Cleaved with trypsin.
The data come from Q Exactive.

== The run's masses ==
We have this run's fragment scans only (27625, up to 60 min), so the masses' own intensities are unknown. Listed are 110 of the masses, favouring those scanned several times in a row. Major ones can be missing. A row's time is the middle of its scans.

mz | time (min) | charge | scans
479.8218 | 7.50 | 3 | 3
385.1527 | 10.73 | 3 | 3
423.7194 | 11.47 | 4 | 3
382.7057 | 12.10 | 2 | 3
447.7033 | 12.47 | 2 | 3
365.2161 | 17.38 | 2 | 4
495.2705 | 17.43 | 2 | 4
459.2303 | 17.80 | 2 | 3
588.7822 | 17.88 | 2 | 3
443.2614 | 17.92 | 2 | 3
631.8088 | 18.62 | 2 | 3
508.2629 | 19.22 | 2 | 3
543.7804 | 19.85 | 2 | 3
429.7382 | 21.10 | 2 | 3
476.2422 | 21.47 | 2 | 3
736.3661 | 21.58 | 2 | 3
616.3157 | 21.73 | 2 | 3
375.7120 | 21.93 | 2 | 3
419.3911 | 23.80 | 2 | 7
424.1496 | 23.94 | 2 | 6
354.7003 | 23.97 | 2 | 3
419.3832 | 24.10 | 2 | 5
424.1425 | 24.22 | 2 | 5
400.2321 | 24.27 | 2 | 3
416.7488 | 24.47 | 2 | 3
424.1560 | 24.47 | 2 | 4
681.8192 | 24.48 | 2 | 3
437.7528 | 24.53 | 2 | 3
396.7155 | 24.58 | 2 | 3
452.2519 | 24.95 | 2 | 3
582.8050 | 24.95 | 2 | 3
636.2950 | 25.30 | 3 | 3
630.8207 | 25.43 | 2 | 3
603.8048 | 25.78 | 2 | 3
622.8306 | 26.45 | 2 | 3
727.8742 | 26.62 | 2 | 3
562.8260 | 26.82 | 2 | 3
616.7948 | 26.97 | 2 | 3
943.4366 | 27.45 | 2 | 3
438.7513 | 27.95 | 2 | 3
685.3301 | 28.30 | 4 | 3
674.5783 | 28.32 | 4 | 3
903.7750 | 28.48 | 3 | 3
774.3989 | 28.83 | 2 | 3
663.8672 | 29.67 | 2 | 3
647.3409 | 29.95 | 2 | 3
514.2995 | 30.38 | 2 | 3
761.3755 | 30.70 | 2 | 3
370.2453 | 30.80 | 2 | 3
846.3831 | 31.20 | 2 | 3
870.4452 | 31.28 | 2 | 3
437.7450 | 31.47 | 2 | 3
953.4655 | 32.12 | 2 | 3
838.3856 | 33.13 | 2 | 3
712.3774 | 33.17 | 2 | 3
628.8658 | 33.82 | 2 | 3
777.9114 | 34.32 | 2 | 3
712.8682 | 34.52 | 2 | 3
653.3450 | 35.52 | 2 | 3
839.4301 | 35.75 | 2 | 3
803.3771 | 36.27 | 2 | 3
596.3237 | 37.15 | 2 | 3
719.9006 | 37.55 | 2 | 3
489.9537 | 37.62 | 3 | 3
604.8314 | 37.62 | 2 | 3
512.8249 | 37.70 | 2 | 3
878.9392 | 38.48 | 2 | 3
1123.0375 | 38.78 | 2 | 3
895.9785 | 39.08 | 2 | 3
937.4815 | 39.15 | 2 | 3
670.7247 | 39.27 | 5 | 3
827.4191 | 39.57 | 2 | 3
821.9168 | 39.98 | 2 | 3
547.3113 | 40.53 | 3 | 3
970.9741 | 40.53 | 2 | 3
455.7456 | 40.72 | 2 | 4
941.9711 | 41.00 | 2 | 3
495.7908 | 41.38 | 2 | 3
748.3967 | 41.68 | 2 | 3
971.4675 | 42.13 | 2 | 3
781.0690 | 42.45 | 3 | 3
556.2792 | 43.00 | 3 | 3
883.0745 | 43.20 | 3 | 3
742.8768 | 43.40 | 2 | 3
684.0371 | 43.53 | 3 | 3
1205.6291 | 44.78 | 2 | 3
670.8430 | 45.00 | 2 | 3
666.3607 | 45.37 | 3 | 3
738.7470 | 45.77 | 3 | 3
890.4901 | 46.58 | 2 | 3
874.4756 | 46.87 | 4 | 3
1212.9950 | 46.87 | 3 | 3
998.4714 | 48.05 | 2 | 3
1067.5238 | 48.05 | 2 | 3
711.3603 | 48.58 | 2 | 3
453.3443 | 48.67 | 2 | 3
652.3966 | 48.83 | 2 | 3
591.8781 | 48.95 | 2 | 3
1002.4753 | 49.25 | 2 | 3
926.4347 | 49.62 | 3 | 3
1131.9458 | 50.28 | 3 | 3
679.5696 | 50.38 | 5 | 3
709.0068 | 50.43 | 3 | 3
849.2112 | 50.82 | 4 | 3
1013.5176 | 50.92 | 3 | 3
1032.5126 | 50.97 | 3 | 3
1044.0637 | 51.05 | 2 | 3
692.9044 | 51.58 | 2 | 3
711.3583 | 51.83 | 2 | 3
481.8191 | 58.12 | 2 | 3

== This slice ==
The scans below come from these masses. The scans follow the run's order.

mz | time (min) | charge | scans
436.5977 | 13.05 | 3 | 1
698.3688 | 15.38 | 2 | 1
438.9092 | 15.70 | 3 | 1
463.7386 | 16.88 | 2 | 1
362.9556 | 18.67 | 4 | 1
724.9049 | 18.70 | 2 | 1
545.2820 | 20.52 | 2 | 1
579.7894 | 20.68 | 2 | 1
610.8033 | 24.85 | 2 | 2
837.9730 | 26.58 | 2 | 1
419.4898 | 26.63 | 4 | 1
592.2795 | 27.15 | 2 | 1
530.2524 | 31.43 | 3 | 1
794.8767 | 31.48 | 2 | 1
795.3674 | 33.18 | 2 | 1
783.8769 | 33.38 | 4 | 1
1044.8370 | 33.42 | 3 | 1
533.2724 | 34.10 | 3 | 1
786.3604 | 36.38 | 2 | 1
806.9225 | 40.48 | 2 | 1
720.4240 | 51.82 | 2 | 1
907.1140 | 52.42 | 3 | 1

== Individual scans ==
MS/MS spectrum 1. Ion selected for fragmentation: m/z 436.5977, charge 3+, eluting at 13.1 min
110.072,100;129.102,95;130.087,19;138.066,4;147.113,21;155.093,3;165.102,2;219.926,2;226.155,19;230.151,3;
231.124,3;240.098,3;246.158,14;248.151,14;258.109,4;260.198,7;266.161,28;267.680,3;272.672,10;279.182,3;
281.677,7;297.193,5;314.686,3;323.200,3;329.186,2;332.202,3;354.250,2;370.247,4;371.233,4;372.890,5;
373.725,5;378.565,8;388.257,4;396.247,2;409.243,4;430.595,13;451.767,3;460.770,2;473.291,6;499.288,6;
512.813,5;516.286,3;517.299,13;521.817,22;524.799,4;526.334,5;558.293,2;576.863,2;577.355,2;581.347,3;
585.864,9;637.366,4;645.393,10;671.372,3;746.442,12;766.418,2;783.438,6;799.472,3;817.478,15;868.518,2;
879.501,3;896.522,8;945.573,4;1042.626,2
Peak labels: 147.113: y1; 260.198: y2; 388.257: y3; 517.299: y4; 645.393: y5; 323.200: y5^2+; 746.442: y6; 373.725: y6^2+; 817.478: y7; 409.243: y7^2+; 945.573: y8; 473.291: y8^2+; 1042.626: y9; 521.817: y9^2+; 585.864: y10^2+; 266.161: b2; 246.158: b4^2+; 281.677: b5^2+; 332.202: b6^2+; 396.247: b7^2+; 460.770: b8^2+; 524.799: b9^2+; 581.347: b10^2+; 129.102: y1-H2O; 130.087: y1-NH3; 370.247: y3-H2O; 371.233: y3-NH3; 499.288: y4-H2O; 314.686: y5-NH3^2+; 799.472: y7-H2O; 512.813: y9-H2O^2+; 576.863: y10-H2O^2+; 577.355: y10-NH3^2+; 248.151: b2-H2O; 272.672: b5-H2O^2+; 451.767: b8-H2O^2+; 516.286: b9-NH3^2+; 430.595: p-H2O^3+; 226.155: int(KP); 230.151: int(TK); 240.098: int(EQ-H2O); 258.109: int(EQ); 297.193: int(PKA); 354.250: int(KPK); 526.334: int(PKATK); 110.072: immonium H
Shortlist:
1) HKPKATKEQLK - 99%

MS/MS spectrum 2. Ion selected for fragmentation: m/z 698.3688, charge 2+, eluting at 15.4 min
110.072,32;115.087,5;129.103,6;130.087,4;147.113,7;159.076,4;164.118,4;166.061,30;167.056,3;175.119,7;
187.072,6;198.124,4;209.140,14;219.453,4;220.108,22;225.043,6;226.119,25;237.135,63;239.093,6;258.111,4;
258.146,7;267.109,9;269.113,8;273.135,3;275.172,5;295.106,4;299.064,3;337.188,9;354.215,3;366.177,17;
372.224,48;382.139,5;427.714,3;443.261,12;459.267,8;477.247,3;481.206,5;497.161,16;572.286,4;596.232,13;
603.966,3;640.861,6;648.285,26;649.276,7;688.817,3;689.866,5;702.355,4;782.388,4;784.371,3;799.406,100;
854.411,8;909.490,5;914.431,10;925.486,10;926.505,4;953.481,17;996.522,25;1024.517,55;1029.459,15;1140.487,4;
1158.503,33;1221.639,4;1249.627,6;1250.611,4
Peak labels: 147.113: y1; 275.172: y2; 372.224: y3; 443.261: y4; 640.861: y13^2+; 187.072: b2; 258.111: b3; 572.286: b6; 854.411: b9; 427.714: b9^2+; 953.481: b10; 477.247: b10^2+; 1024.517: b11; 1249.627: b13; 129.103: y1-H2O; 130.087: y1-NH3; 258.146: y2-NH3; 354.215: y3-H2O; 159.076: a2; 925.486: a10; 996.522: a11; 1221.639: a13; 689.866: p-NH3^2+
Shortlist:
1) DAATGRPNAVAPQK - 99%
Apparently also in the isolation window: VHEDDPGGEAVNR, charge 2, m/z 697.82; its peaks: 175.119: y1; 237.135: b2; 366.177: b3; 459.267: y4; 481.206: b4; 596.232: b5; 702.355: y7; 799.406: y8; 914.431: y9; 1029.459: y10; 1158.503: y11

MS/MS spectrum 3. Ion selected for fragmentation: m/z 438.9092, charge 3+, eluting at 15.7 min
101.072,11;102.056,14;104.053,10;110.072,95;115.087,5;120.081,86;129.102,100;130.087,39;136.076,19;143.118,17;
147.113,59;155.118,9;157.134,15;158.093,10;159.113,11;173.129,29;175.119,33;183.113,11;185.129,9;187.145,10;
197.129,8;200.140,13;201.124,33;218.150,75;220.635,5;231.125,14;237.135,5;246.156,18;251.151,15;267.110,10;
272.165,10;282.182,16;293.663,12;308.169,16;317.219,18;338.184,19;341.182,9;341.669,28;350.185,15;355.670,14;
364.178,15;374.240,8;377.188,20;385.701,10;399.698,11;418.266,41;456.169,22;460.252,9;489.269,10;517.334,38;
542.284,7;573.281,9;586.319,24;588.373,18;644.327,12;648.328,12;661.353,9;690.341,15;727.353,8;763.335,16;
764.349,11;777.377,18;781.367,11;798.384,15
Peak labels: 147.113: y1; 218.150: y2; 317.219: y3; 159.113: y3^2+; 418.266: y4; 517.334: y5; 588.373: y6; 727.353: b6; 364.178: b6^2+; 798.384: b7; 399.698: b7^2+; 129.102: y1-H2O; 130.087: y1-NH3; 200.140: y2-H2O; 201.124: y2-NH3; 355.670: b6-NH3^2+; 781.367: b7-NH3; 267.110: int(HE); 102.056: immonium E; 110.072: immonium H; 120.081: immonium F
Shortlist:
1) FKHENAAVTVAK - 99%

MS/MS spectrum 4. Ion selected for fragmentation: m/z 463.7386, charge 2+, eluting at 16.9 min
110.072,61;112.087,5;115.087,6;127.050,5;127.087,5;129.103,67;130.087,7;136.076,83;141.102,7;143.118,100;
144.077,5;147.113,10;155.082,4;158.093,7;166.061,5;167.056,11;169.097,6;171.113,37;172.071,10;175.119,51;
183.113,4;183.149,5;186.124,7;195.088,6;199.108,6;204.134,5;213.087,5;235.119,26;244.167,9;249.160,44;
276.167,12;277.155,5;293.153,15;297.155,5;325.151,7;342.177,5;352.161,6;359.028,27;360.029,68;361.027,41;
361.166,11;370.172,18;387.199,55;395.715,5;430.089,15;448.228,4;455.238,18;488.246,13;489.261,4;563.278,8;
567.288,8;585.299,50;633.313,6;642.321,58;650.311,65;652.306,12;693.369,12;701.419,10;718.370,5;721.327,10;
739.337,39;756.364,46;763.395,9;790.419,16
Peak labels: 175.119: y1; 387.199: y3; 488.246: y4; 585.299: y5; 293.153: y5^2+; 642.321: y6; 756.364: y7; 171.113: b2; 342.177: b4; 158.093: y1-NH3; 370.172: y3-NH3; 567.288: y5-H2O; 739.337: y7-NH3; 325.151: b4-NH3; 143.118: a2; 112.087: immonium R-NH3
Shortlist:
1) GLNGPTPDR - 99%

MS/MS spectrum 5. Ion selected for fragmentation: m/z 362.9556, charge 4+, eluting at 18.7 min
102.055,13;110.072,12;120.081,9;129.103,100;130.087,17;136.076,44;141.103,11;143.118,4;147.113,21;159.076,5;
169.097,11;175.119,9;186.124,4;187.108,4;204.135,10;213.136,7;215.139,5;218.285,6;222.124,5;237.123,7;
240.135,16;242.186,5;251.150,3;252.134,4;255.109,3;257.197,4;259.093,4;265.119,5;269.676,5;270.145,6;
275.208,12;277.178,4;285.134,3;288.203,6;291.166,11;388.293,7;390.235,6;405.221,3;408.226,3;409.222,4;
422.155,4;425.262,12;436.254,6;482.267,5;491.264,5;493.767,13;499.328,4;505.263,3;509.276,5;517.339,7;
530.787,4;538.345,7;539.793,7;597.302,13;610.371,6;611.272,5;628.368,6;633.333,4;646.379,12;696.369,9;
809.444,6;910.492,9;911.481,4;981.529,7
Peak labels: 147.113: y1; 275.208: y2; 388.293: y3; 517.339: y4; 646.379: y5; 809.444: y6; 405.221: y6^2+; 910.492: y7; 981.529: y8; 491.264: y8^2+; 539.793: y9^2+; 129.103: y1-H2O; 130.087: y1-NH3; 257.197: y2-H2O; 499.328: y4-H2O; 628.368: y5-H2O; 482.267: y8-H2O^2+; 530.787: y9-H2O^2+; 215.139: a2; 252.134: int(PAT-H2O); 270.145: int(PAT); 422.155: int(YEE); 102.055: immonium E; 136.076: immonium Y
Shortlist:
1) LEKPATYEEIKK - 99%

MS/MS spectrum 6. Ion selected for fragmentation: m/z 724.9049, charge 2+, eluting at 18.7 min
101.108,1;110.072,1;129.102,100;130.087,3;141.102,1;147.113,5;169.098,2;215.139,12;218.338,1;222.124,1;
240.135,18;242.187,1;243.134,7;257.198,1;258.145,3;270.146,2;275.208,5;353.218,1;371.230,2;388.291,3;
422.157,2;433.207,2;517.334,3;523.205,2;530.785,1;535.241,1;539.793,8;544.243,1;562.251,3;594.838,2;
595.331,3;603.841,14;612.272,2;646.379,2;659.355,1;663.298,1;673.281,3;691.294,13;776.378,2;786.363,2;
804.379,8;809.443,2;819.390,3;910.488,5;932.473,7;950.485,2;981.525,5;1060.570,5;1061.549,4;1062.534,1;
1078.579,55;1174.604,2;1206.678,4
The same neutral mass as scan 5, in a different charge state and at about the same time. Recurring here: that scan's y2, y3, y4, y5, y6, y7, y8 and y9^2+.
Peak labels: 147.113: y1; 275.208: y2; 388.291: y3; 517.334: y4; 646.379: y5; 809.443: y6; 910.488: y7; 981.525: y8; 1078.579: y9; 539.793: y9^2+; 1206.678: y10; 603.841: y10^2+; 243.134: b2; 371.230: b3; 932.473: b8; 1174.604: b10; 129.102: y1-H2O; 130.087: y1-NH3; 257.198: y2-H2O; 1060.570: y9-H2O; 1061.549: y9-NH3; 530.785: y9-H2O^2+; 594.838: y10-H2O^2+; 595.331: y10-NH3^2+; 659.355: y11-H2O^2+; 353.218: b3-H2O; 215.139: a2; 141.102: int(PA-CO); 169.098: int(PA); 240.135: int(EK-H2O); 242.187: int(IK); 258.145: int(EK); 270.146: int(PAT); 422.157: int(YEE); 433.207: int(PATY); 523.205: int(TYEE); 535.241: int(YEEI); 562.251: int(PATYE); 691.294: int(PATYEE); 101.108: immonium K
Shortlist:
1) LEKPATYEEIKK - 99%

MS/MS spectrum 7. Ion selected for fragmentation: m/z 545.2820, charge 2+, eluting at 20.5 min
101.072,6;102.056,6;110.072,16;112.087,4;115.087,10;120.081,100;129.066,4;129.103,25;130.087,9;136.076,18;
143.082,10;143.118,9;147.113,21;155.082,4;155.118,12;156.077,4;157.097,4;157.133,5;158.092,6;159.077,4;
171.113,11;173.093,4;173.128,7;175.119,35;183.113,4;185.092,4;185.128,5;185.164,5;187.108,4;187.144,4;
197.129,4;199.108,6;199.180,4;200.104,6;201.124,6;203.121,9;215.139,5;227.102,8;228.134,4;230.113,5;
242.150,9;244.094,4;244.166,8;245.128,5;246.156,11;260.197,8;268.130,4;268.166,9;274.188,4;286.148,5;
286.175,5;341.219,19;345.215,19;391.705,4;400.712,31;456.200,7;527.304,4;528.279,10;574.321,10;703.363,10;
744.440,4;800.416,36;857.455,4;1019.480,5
Peak labels: 147.113: y1; 345.215: y3; 574.321: y5; 703.363: y6; 800.416: y7; 400.712: y7^2+; 143.082: b2; 129.103: y1-H2O; 130.087: y1-NH3; 391.705: y7-H2O^2+; 115.087: a2; 101.072: immonium Q; 102.056: immonium E; 120.081: immonium F
Shortlist:
1) AAFPETQPTK - 99%

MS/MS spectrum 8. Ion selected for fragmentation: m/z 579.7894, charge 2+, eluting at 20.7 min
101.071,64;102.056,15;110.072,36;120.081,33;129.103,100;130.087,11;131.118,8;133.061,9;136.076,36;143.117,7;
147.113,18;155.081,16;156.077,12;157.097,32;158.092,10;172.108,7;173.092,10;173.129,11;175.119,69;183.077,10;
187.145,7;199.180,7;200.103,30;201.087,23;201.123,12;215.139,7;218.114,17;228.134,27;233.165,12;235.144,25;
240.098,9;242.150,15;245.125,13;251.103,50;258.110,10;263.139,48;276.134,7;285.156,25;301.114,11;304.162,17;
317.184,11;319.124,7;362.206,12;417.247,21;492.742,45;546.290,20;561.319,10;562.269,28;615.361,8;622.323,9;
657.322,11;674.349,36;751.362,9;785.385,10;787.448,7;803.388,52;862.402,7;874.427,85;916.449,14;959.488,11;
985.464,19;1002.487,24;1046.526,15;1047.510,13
Peak labels: 175.119: y1; 304.162: y2; 417.247: y3; 546.290: y4; 674.349: y5; 803.388: y6; 874.427: y7; 1002.487: y8; 157.097: b2; 285.156: b3; 158.092: y1-NH3; 657.322: y5-NH3; 785.385: y6-H2O; 985.464: y8-NH3; 492.742: y8-H2O^2+; 129.103: a2; 172.108: int(QA-CO); 173.092: int(AE-CO); 183.077: int(AE-H2O); 200.103: int(QA); 201.087: int(AE); 228.134: int(VQ); 240.098: int(EQ-H2O); 258.110: int(EQ); 101.071: immonium Q; 102.056: immonium E
Shortlist:
1) GVQAEQELER - 90%

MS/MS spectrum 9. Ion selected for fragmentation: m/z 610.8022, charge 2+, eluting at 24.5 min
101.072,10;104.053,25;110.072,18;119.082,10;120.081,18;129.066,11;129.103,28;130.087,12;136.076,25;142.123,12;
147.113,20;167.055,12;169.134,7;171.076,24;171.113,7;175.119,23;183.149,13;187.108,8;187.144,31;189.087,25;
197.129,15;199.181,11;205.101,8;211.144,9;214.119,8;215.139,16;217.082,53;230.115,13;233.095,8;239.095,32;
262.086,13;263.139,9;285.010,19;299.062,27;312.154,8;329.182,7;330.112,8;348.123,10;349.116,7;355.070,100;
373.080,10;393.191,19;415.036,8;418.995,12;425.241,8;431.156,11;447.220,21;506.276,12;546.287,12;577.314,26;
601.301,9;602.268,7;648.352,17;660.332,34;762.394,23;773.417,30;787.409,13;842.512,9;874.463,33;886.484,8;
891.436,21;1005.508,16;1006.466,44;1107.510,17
Peak labels: 175.119: y1; 393.191: y3; 506.276: y4; 577.314: y5; 648.352: y6; 762.394: y7; 891.436: y8; 1006.466: y9; 1107.510: y10; 215.139: b2; 197.129: b2-H2O; 312.154: b3-H2O; 187.144: a2; 104.053: immonium M
Shortlist:
1) LTDENAAISMR - 99%

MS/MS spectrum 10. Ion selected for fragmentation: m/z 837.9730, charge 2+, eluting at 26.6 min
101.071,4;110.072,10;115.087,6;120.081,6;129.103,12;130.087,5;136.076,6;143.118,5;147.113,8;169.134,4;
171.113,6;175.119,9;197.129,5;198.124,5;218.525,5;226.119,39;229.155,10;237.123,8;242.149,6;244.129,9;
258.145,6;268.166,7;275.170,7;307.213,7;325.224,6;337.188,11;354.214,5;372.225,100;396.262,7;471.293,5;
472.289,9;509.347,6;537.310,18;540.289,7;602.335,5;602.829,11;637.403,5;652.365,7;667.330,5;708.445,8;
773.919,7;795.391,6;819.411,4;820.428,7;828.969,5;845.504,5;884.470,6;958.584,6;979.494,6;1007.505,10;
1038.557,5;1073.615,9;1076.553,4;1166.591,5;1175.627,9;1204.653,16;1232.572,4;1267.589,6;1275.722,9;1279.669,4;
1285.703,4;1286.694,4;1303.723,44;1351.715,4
Peak labels: 147.113: y1; 275.170: y2; 372.225: y3; 471.293: y4; 602.335: y5; 1166.591: y10; 773.919: y14^2+; 325.224: b3; 396.262: b4; 509.347: b5; 637.403: b6; 708.445: b7; 845.504: b8; 958.584: b9; 1073.615: b10; 537.310: b10^2+; 1204.653: b11; 602.829: b11^2+; 1303.723: b12; 652.365: b12^2+; 129.103: y1-H2O; 130.087: y1-NH3; 258.145: y2-NH3; 354.214: y3-H2O; 307.213: b3-H2O; 1285.703: b12-H2O; 1286.694: b12-NH3; 1275.722: a12; 828.969: p-H2O^2+; 143.118: int(VA-CO); 169.134: int(PV-CO); 171.113: int(VA); 197.129: int(PV); 198.124: int(PQ-CO); 226.119: int(PQ); 242.149: int(LQ); 268.166: int(PVA); 101.071: immonium Q; 110.072: immonium H
Shortlist:
1) KPVALQAHLDMVPQK - 99%

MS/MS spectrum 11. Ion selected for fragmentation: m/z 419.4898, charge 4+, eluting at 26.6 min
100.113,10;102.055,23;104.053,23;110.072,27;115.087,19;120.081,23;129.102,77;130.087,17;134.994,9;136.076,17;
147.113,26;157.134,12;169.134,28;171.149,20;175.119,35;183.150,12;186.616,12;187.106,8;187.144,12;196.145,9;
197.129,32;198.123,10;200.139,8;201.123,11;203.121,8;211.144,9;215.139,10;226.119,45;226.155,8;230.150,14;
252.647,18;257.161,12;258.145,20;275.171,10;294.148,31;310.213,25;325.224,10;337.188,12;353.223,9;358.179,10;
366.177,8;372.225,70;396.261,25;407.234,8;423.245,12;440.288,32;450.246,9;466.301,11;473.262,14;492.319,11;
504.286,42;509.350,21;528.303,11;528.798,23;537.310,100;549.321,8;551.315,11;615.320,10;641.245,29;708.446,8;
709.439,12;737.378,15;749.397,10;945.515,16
Same neutral mass as scan 10, in a different charge state and at about the same time. The peaks in common include that scan's b3, b4, b5, b7, b10^2+, y1, y2 and y3.
Peak labels: 147.113: y1; 275.171: y2; 372.225: y3; 186.616: y3^2+; 226.155: b2; 325.224: b3; 396.261: b4; 509.350: b5; 708.446: b7; 537.310: b10^2+; 129.102: y1-H2O; 130.087: y1-NH3; 257.161: y2-H2O; 258.145: y2-NH3; 492.319: b5-NH3; 528.303: b10-H2O^2+; 528.798: b10-NH3^2+; 366.177: int(HLD); 450.246: int(LQAH); 104.053: immonium M; 110.072: immonium H
Shortlist:
1) KPVALQAHLDMVPQK - 99%

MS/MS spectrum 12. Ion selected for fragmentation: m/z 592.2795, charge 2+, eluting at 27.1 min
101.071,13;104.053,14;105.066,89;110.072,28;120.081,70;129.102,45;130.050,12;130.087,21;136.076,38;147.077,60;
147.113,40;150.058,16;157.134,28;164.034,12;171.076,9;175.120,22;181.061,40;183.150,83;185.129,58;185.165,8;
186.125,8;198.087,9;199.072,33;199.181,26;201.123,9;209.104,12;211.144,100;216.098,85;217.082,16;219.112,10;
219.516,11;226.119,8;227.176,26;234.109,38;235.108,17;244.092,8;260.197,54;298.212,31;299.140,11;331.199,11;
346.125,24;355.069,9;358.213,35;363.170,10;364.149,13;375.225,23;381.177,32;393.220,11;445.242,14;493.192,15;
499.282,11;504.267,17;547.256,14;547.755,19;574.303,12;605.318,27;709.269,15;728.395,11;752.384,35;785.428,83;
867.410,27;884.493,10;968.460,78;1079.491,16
Peak labels: 147.113: y1; 260.197: y2; 375.225: y3; 504.267: y4; 605.318: y5; 752.384: y6; 867.410: y7; 968.460: y8; 216.098: b2; 129.102: y1-H2O; 130.087: y1-NH3; 1079.491: y9-NH3; 198.087: b2-H2O; 199.072: b2-NH3; 346.125: int(TED); 364.149: int(TDF); 493.192: int(DFTE); 101.071: immonium Q; 120.081: immonium F
Shortlist:
1) SQTDFTEDLK - 99%

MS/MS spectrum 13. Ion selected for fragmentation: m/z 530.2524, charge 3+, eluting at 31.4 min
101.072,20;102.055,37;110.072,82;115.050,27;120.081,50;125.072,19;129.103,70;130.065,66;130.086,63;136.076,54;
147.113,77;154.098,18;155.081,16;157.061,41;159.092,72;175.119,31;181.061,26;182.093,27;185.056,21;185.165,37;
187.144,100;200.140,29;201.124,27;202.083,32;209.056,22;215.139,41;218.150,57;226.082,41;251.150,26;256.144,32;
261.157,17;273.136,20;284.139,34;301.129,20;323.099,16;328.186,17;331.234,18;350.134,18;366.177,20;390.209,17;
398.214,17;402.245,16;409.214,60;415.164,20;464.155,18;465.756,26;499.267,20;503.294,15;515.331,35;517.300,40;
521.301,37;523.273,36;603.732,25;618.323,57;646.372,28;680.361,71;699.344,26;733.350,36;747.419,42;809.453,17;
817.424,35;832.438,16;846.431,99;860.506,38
Peak labels: 147.113: y1; 218.150: y2; 331.234: y3; 517.300: y5; 680.361: y6; 817.424: y7; 409.214: y7^2+; 465.756: y8^2+; 523.273: y9^2+; 129.103: y1-H2O; 130.086: y1-NH3; 200.140: y2-H2O; 201.124: y2-NH3; 226.082: b2-H2O; 102.055: a1; 350.134: int(YGE); 366.177: int(DLH); 110.072: immonium H; 136.076: immonium Y; 159.092: immonium W
Shortlist:
1) ENNWDLHYGEIAK - 99%

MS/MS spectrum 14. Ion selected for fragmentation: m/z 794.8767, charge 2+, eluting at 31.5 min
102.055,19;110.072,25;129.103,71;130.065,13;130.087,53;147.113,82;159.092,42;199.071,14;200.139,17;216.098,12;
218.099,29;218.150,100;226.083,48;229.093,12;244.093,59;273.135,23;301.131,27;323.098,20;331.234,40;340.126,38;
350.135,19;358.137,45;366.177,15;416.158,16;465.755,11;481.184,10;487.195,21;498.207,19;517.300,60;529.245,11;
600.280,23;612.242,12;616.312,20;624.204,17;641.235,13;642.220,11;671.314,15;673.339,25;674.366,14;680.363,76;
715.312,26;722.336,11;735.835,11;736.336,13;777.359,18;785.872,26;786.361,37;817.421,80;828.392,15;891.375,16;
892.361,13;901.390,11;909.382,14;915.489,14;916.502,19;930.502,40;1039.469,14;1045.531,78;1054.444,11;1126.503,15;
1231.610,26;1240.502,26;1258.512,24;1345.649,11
The same neutral mass as scan 13, at another charge and at about the same time. Recurring here: that scan's y1, y2, y3, y5, y6, y7 and y8^2+.
Peak labels: 147.113: y1; 218.150: y2; 331.234: y3; 517.300: y5; 680.363: y6; 817.421: y7; 930.502: y8; 465.755: y8^2+; 1045.531: y9; 1231.610: y10; 616.312: y10^2+; 1345.649: y11; 244.093: b2; 358.137: b3; 909.382: b7; 1258.512: b10; 129.103: y1-H2O; 130.087: y1-NH3; 200.139: y2-H2O; 226.083: b2-H2O; 340.126: b3-H2O; 641.235: b5-H2O; 642.220: b5-NH3; 891.375: b7-H2O; 892.361: b7-NH3; 1054.444: b8-H2O; 1240.502: b10-H2O; 102.055: a1; 216.098: a2; 785.872: p-H2O^2+; 786.361: p-NH3^2+; 229.093: int(NN); 273.135: int(NW-CO); 301.131: int(NW); 350.135: int(YGE); 366.177: int(DLH); 416.158: int(NWD); 487.195: int(HYGE); 529.245: int(NWDL); 110.072: immonium H; 159.092: immonium W
Shortlist:
1) ENNWDLHYGEIAK - 99%

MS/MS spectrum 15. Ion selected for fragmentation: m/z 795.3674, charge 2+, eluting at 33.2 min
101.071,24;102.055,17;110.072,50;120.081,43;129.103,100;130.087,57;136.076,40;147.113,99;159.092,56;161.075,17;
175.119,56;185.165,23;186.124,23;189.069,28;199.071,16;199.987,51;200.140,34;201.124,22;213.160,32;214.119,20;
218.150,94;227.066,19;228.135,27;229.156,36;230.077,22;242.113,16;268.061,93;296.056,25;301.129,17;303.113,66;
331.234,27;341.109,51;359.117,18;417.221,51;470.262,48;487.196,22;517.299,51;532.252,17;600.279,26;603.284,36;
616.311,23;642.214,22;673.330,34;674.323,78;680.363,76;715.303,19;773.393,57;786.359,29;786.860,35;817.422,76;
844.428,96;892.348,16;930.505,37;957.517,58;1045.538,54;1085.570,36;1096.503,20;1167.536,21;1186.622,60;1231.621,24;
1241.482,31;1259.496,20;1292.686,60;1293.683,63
Relative to scan 14, this peptide measures about 0.98 Da heavier. Recurring here: that scan's y3, y5, y6, y7, y8, y9, y10 and y10^2+. Shifted by that mass: scan 14's b3 to 359.117, b10 to 1259.496.
Peak labels: 147.113: y1; 218.150: y2; 331.234: y3; 517.299: y5; 680.363: y6; 817.422: y7; 930.505: y8; 1045.538: y9; 1231.621: y10; 616.311: y10^2+; 673.330: y11^2+; 359.117: b3; 1259.496: b10; 129.103: y1-H2O; 130.087: y1-NH3; 200.140: y2-H2O; 201.124: y2-NH3; 227.066: b2-H2O; 341.109: b3-H2O; 642.214: b5-H2O; 1241.482: b10-H2O; 102.055: a1; 786.359: p-H2O^2+; 786.860: p-NH3^2+; 230.077: int(N(+0.98)N); 301.129: int(NW); 487.196: int(HYGE); 110.072: immonium H; 136.076: immonium Y; 159.092: immonium W
Shortlist:
1) EN(+0.98)NWDLHYGEIAK - 95%

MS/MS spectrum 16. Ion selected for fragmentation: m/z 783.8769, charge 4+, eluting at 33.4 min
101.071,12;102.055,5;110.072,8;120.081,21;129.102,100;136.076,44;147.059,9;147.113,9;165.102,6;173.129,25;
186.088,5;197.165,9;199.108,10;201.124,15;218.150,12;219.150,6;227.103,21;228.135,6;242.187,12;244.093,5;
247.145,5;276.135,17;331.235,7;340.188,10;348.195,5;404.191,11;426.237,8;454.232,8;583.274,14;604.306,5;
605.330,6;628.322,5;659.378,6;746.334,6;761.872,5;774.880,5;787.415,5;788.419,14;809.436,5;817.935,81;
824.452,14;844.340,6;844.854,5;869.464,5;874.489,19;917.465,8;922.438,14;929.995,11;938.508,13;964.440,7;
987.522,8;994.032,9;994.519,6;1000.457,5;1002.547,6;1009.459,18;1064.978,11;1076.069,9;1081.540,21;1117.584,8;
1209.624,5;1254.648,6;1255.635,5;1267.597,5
Peak labels: 147.113: y1; 218.150: y2; 331.235: y3; 659.378: y6; 788.419: y7; 917.465: y8; 1117.584: y10; 1254.648: y11; 761.872: y13^2+; 922.438: y16^2+; 1009.459: y17^2+; 964.440: y24^3+; 242.187: b2; 824.452: b7; 987.522: b8; 583.274: b14^3+; 129.102: y1-H2O; 201.124: y2-NH3; 1000.457: y17-H2O^2+; 1064.978: y18-NH3^2+; 340.188: int(IPE); 454.232: int(PELN); 746.334: int(PELNEY); 101.071: immonium Q; 102.055: immonium E; 110.072: immonium H; 136.076: immonium Y
Shortlist:
1) KIPELNEYQC(+71.04)GTYHMHSLEEAQEIAK - 99%
Apparently also in the isolation window: SIFQQLPTAGVKPDQLHSQTR, charge 3, m/z 784.42; its peaks: 348.195: b3; 604.306: b5; 628.322: y5; 869.464: y7; 1081.540: y9

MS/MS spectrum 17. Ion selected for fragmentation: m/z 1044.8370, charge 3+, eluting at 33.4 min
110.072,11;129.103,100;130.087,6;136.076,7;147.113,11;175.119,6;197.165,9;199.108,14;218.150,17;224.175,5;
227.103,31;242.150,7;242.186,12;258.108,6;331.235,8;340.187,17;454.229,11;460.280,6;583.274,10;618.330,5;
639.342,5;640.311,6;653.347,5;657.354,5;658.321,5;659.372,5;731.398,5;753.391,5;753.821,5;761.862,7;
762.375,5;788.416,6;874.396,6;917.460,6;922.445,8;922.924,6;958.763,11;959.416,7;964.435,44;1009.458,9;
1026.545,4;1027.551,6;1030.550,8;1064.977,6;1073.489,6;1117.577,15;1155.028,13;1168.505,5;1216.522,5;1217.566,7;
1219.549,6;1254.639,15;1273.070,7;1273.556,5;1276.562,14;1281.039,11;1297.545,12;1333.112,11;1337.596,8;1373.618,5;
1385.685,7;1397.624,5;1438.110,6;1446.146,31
Same neutral mass as scan 16, in a different charge state and at about the same time. Shared peaks include scan 16's y7, y8, y10, y11, y13^2+, y16^2+, y17^2+ and y24^3+.
Peak labels: 147.113: y1; 218.150: y2; 331.235: y3; 460.280: y4; 659.372: y6; 788.416: y7; 917.460: y8; 1030.550: y9; 1117.577: y10; 1254.639: y11; 1385.685: y12; 761.862: y13^2+; 922.445: y16^2+; 1009.458: y17^2+; 1073.489: y18^2+; 1155.028: y19^2+; 1219.549: y20^2+; 1276.562: y21^2+; 1333.112: y22^2+; 1397.624: y23^2+; 1446.146: y24^2+; 964.435: y24^3+; 242.186: b2; 874.396: b14^2+; 1273.070: b21^2+; 129.103: y1-H2O; 130.087: y1-NH3; 1064.977: y18-NH3^2+; 224.175: b2-H2O; 199.108: int(PE-CO); 227.103: int(PE); 258.108: int(QE); 340.187: int(IPE); 454.229: int(PELN); 583.274: int(PELNE); 110.072: immonium H; 136.076: immonium Y
Shortlist:
1) KIPELNEYQC(+71.04)GTYHMHSLEEAQEIAK - 99%

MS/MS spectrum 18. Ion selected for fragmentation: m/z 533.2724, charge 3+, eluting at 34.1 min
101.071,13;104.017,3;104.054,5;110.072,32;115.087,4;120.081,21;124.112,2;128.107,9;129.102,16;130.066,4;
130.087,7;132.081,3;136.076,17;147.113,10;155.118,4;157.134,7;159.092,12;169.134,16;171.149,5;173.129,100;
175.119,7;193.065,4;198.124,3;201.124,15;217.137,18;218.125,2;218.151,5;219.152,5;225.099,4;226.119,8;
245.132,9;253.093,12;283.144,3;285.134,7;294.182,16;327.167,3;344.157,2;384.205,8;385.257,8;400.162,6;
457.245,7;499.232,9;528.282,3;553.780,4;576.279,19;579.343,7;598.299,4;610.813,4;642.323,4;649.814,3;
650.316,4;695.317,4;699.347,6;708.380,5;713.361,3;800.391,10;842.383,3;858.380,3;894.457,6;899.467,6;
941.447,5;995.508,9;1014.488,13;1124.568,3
Peak labels: 147.113: y1; 294.182: y2; 457.245: y3; 528.282: y4; 642.323: y5; 713.361: y6; 800.391: y7; 899.467: y8; 1014.488: y9; 576.279: y10^2+; 649.814: y11^2+; 201.124: b2; 699.347: b6; 129.102: y1-H2O; 130.087: y1-NH3; 499.232: y9-NH3^2+; 173.129: a2; 225.099: int(HD-CO); 253.093: int(HD); 285.134: int(FH); 344.157: int(SANA); 384.205: int(VFH); 400.162: int(FHD); 110.072: immonium H; 120.081: immonium F; 136.076: immonium Y; 650.316: y11^2+ M+1
Shortlist:
1) TVVFHDVSANAYFK - 99%
Apparently also in the isolation window: IMMPQTWEGHPLR, charge 3, m/z 532.60; its peaks: 175.119: y1; 245.132: b2; 385.257: y3; 708.380: y6; 894.457: y7; 995.508: y8

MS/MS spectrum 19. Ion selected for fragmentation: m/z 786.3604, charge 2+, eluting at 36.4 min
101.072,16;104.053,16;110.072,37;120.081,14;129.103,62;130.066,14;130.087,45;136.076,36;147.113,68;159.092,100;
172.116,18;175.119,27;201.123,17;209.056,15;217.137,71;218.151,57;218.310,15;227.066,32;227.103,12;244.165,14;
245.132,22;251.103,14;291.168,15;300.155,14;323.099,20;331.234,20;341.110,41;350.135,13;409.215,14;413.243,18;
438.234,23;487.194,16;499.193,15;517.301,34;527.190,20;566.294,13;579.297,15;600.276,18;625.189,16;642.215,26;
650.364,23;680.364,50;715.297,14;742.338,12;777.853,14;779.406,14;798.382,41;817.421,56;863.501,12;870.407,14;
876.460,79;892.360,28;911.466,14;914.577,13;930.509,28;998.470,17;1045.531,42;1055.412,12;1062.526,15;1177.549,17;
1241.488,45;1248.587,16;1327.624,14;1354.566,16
Compared with scan 13, this peptide measures about 17.03 Da lighter. Recurring here: scan 13's y1, y2, y3, y5, y6, y7 and y7^2+.
Peak labels: 147.113: y1; 218.151: y2; 331.234: y3; 517.301: y5; 680.364: y6; 817.421: y7; 409.215: y7^2+; 930.509: y8; 1045.531: y9; 227.066: b2; 341.110: b3; 527.190: b4; 642.215: b5; 892.360: b7; 1055.412: b8; 1241.488: b10; 1354.566: b11; 129.103: y1-H2O; 130.087: y1-NH3; 201.123: y2-NH3; 209.056: b2-H2O; 323.099: b3-H2O; 625.189: b5-NH3; 499.193: a4; 777.853: p-NH3^2+; 300.155: int(GEI); 350.135: int(YGE); 487.194: int(HYGE); 110.072: immonium H; 136.076: immonium Y; 159.092: immonium W
Shortlist:
1) EN(-17.03)NWDLHYGEIAK - 70%

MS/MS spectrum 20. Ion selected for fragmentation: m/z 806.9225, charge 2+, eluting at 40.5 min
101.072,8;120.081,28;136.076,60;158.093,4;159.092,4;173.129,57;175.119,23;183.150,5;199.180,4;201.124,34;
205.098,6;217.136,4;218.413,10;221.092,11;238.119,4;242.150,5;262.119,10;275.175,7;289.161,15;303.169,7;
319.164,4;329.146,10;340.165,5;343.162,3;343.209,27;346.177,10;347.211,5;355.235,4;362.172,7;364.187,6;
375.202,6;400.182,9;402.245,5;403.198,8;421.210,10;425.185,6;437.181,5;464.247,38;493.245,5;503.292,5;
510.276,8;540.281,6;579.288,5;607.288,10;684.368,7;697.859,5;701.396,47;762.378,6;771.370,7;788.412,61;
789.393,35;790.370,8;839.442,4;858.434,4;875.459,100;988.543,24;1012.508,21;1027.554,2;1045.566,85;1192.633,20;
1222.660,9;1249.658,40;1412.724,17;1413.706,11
Peak labels: 175.119: y1; 289.161: y2; 402.245: y3; 503.292: y4; 701.396: y6; 875.459: y8; 988.543: y9; 1045.566: y10; 1192.633: y11; 1249.658: y12; 1412.724: y13; 201.124: b2; 364.187: b3; 421.210: b4; 158.093: y1-NH3; 684.368: y6-NH3; 858.434: y8-NH3; 1027.554: y10-H2O; 697.859: y13-H2O^2+; 346.177: b3-H2O; 403.198: b4-H2O; 607.288: b6-H2O; 173.129: a2; 205.098: int(GF); 221.092: int(YG); 262.119: int(GFG); 375.202: int(GFGL); 425.185: int(YGFG); 120.081: immonium F; 136.076: immonium Y
Shortlist:
1) SIYGFGLSSPTTINR - 99%

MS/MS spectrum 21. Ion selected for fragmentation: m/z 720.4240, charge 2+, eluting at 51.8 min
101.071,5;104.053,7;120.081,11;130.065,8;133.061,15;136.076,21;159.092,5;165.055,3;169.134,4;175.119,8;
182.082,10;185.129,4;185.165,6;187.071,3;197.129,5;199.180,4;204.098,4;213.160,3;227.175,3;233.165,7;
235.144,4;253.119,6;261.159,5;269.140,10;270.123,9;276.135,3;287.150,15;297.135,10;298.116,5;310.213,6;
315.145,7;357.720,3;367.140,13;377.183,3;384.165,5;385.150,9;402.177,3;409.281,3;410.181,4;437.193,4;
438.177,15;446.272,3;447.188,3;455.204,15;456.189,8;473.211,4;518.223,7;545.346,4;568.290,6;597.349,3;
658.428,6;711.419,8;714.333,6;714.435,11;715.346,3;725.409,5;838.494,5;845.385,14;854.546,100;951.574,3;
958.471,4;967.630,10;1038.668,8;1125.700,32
Peak labels: 175.119: y1; 446.272: y4; 545.346: y5; 658.428: y6; 854.546: y8; 967.630: y9; 1038.668: y10; 1125.700: y11; 315.145: b2; 402.177: b3; 473.211: b4; 297.135: b2-H2O; 298.116: b2-NH3; 384.165: b3-H2O; 385.150: b3-NH3; 455.204: b4-H2O; 456.189: b4-NH3; 568.290: b5-H2O; 101.071: a1; 287.150: a2; 711.419: p-H2O^2+; 169.134: int(PV-CO); 185.129: int(AI); 185.165: int(VI-CO); 197.129: int(PV); 213.160: int(VI); 310.213: int(IPV); 409.281: int(PVIV); 159.092: immonium W
Shortlist:
1) QWSAIPVIVLSAR - 99%

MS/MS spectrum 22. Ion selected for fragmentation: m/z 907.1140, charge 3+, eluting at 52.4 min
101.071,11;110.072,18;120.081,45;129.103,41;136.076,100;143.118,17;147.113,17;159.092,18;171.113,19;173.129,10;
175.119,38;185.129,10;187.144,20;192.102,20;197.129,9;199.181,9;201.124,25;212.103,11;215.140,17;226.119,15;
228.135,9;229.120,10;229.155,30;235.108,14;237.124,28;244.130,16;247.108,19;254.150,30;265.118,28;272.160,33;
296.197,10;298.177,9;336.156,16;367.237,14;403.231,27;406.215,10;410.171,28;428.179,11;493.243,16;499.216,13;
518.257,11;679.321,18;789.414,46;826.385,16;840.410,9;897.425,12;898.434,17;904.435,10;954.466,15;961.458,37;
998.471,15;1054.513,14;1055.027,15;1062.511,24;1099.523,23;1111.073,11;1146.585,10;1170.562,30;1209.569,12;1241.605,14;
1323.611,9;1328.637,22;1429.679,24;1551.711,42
Peak labels: 175.119: y1; 403.231: y3; 518.257: y4; 789.414: y7; 904.435: y8; 961.458: y9; 1062.511: y10; 1209.569: y11; 1323.611: y12; 1551.711: y14; 840.410: y15^2+; 954.466: y17^2+; 1054.513: y19^2+; 1111.073: y20^2+; 1146.585: y21^2+; 265.118: b2; 428.179: b3; 499.216: b4; 247.108: b2-H2O; 410.171: b3-H2O; 237.124: a2; 173.129: int(LS-CO); 185.129: int(AL); 187.144: int(TI-CO); 197.129: int(TI-H2O); 201.124: int(LS); 215.140: int(TI); 229.120: int(LD); 235.108: int(YA); 244.130: int(DK); 254.150: int(ALS-H2O); 272.160: int(ALS); 336.156: int(TYA); 120.081: immonium F; 136.076: immonium Y
Shortlist:
1) YTYALSLLDKPMNFTGN(+0.98)GTIDLDR - 99%

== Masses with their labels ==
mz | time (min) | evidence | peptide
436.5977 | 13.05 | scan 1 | HKPKATKEQLK
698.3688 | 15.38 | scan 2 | DAATGRPNAVAPQK
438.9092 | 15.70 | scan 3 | FKHENAAVTVAK
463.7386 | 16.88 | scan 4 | GLNGPTPDR
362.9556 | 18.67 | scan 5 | LEKPATYEEIKK
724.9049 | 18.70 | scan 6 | LEKPATYEEIKK
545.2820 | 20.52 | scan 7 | AAFPETQPTK
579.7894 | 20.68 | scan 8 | GVQAEQELER
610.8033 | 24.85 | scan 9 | LTDENAAISMR
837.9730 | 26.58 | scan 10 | KPVALQAHLDMVPQK
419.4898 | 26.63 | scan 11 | KPVALQAHLDMVPQK
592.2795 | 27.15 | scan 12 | SQTDFTEDLK
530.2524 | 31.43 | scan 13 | ENNWDLHYGEIAK
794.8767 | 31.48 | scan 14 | ENNWDLHYGEIAK
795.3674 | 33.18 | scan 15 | EN(+0.98)NWDLHYGEIAK
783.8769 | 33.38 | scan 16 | KIPELNEYQC(+71.04)GTYHMHSLEEAQEIAK
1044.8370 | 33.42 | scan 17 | KIPELNEYQC(+71.04)GTYHMHSLEEAQEIAK
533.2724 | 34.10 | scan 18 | TVVFHDVSANAYFK
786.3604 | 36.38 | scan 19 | EN(-17.03)NWDLHYGEIAK (uncertain)
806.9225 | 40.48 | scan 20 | SIYGFGLSSPTTINR
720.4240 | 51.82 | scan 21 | QWSAIPVIVLSAR
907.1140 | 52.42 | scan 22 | YTYALSLLDKPMNFTGN(+0.98)GTIDLDR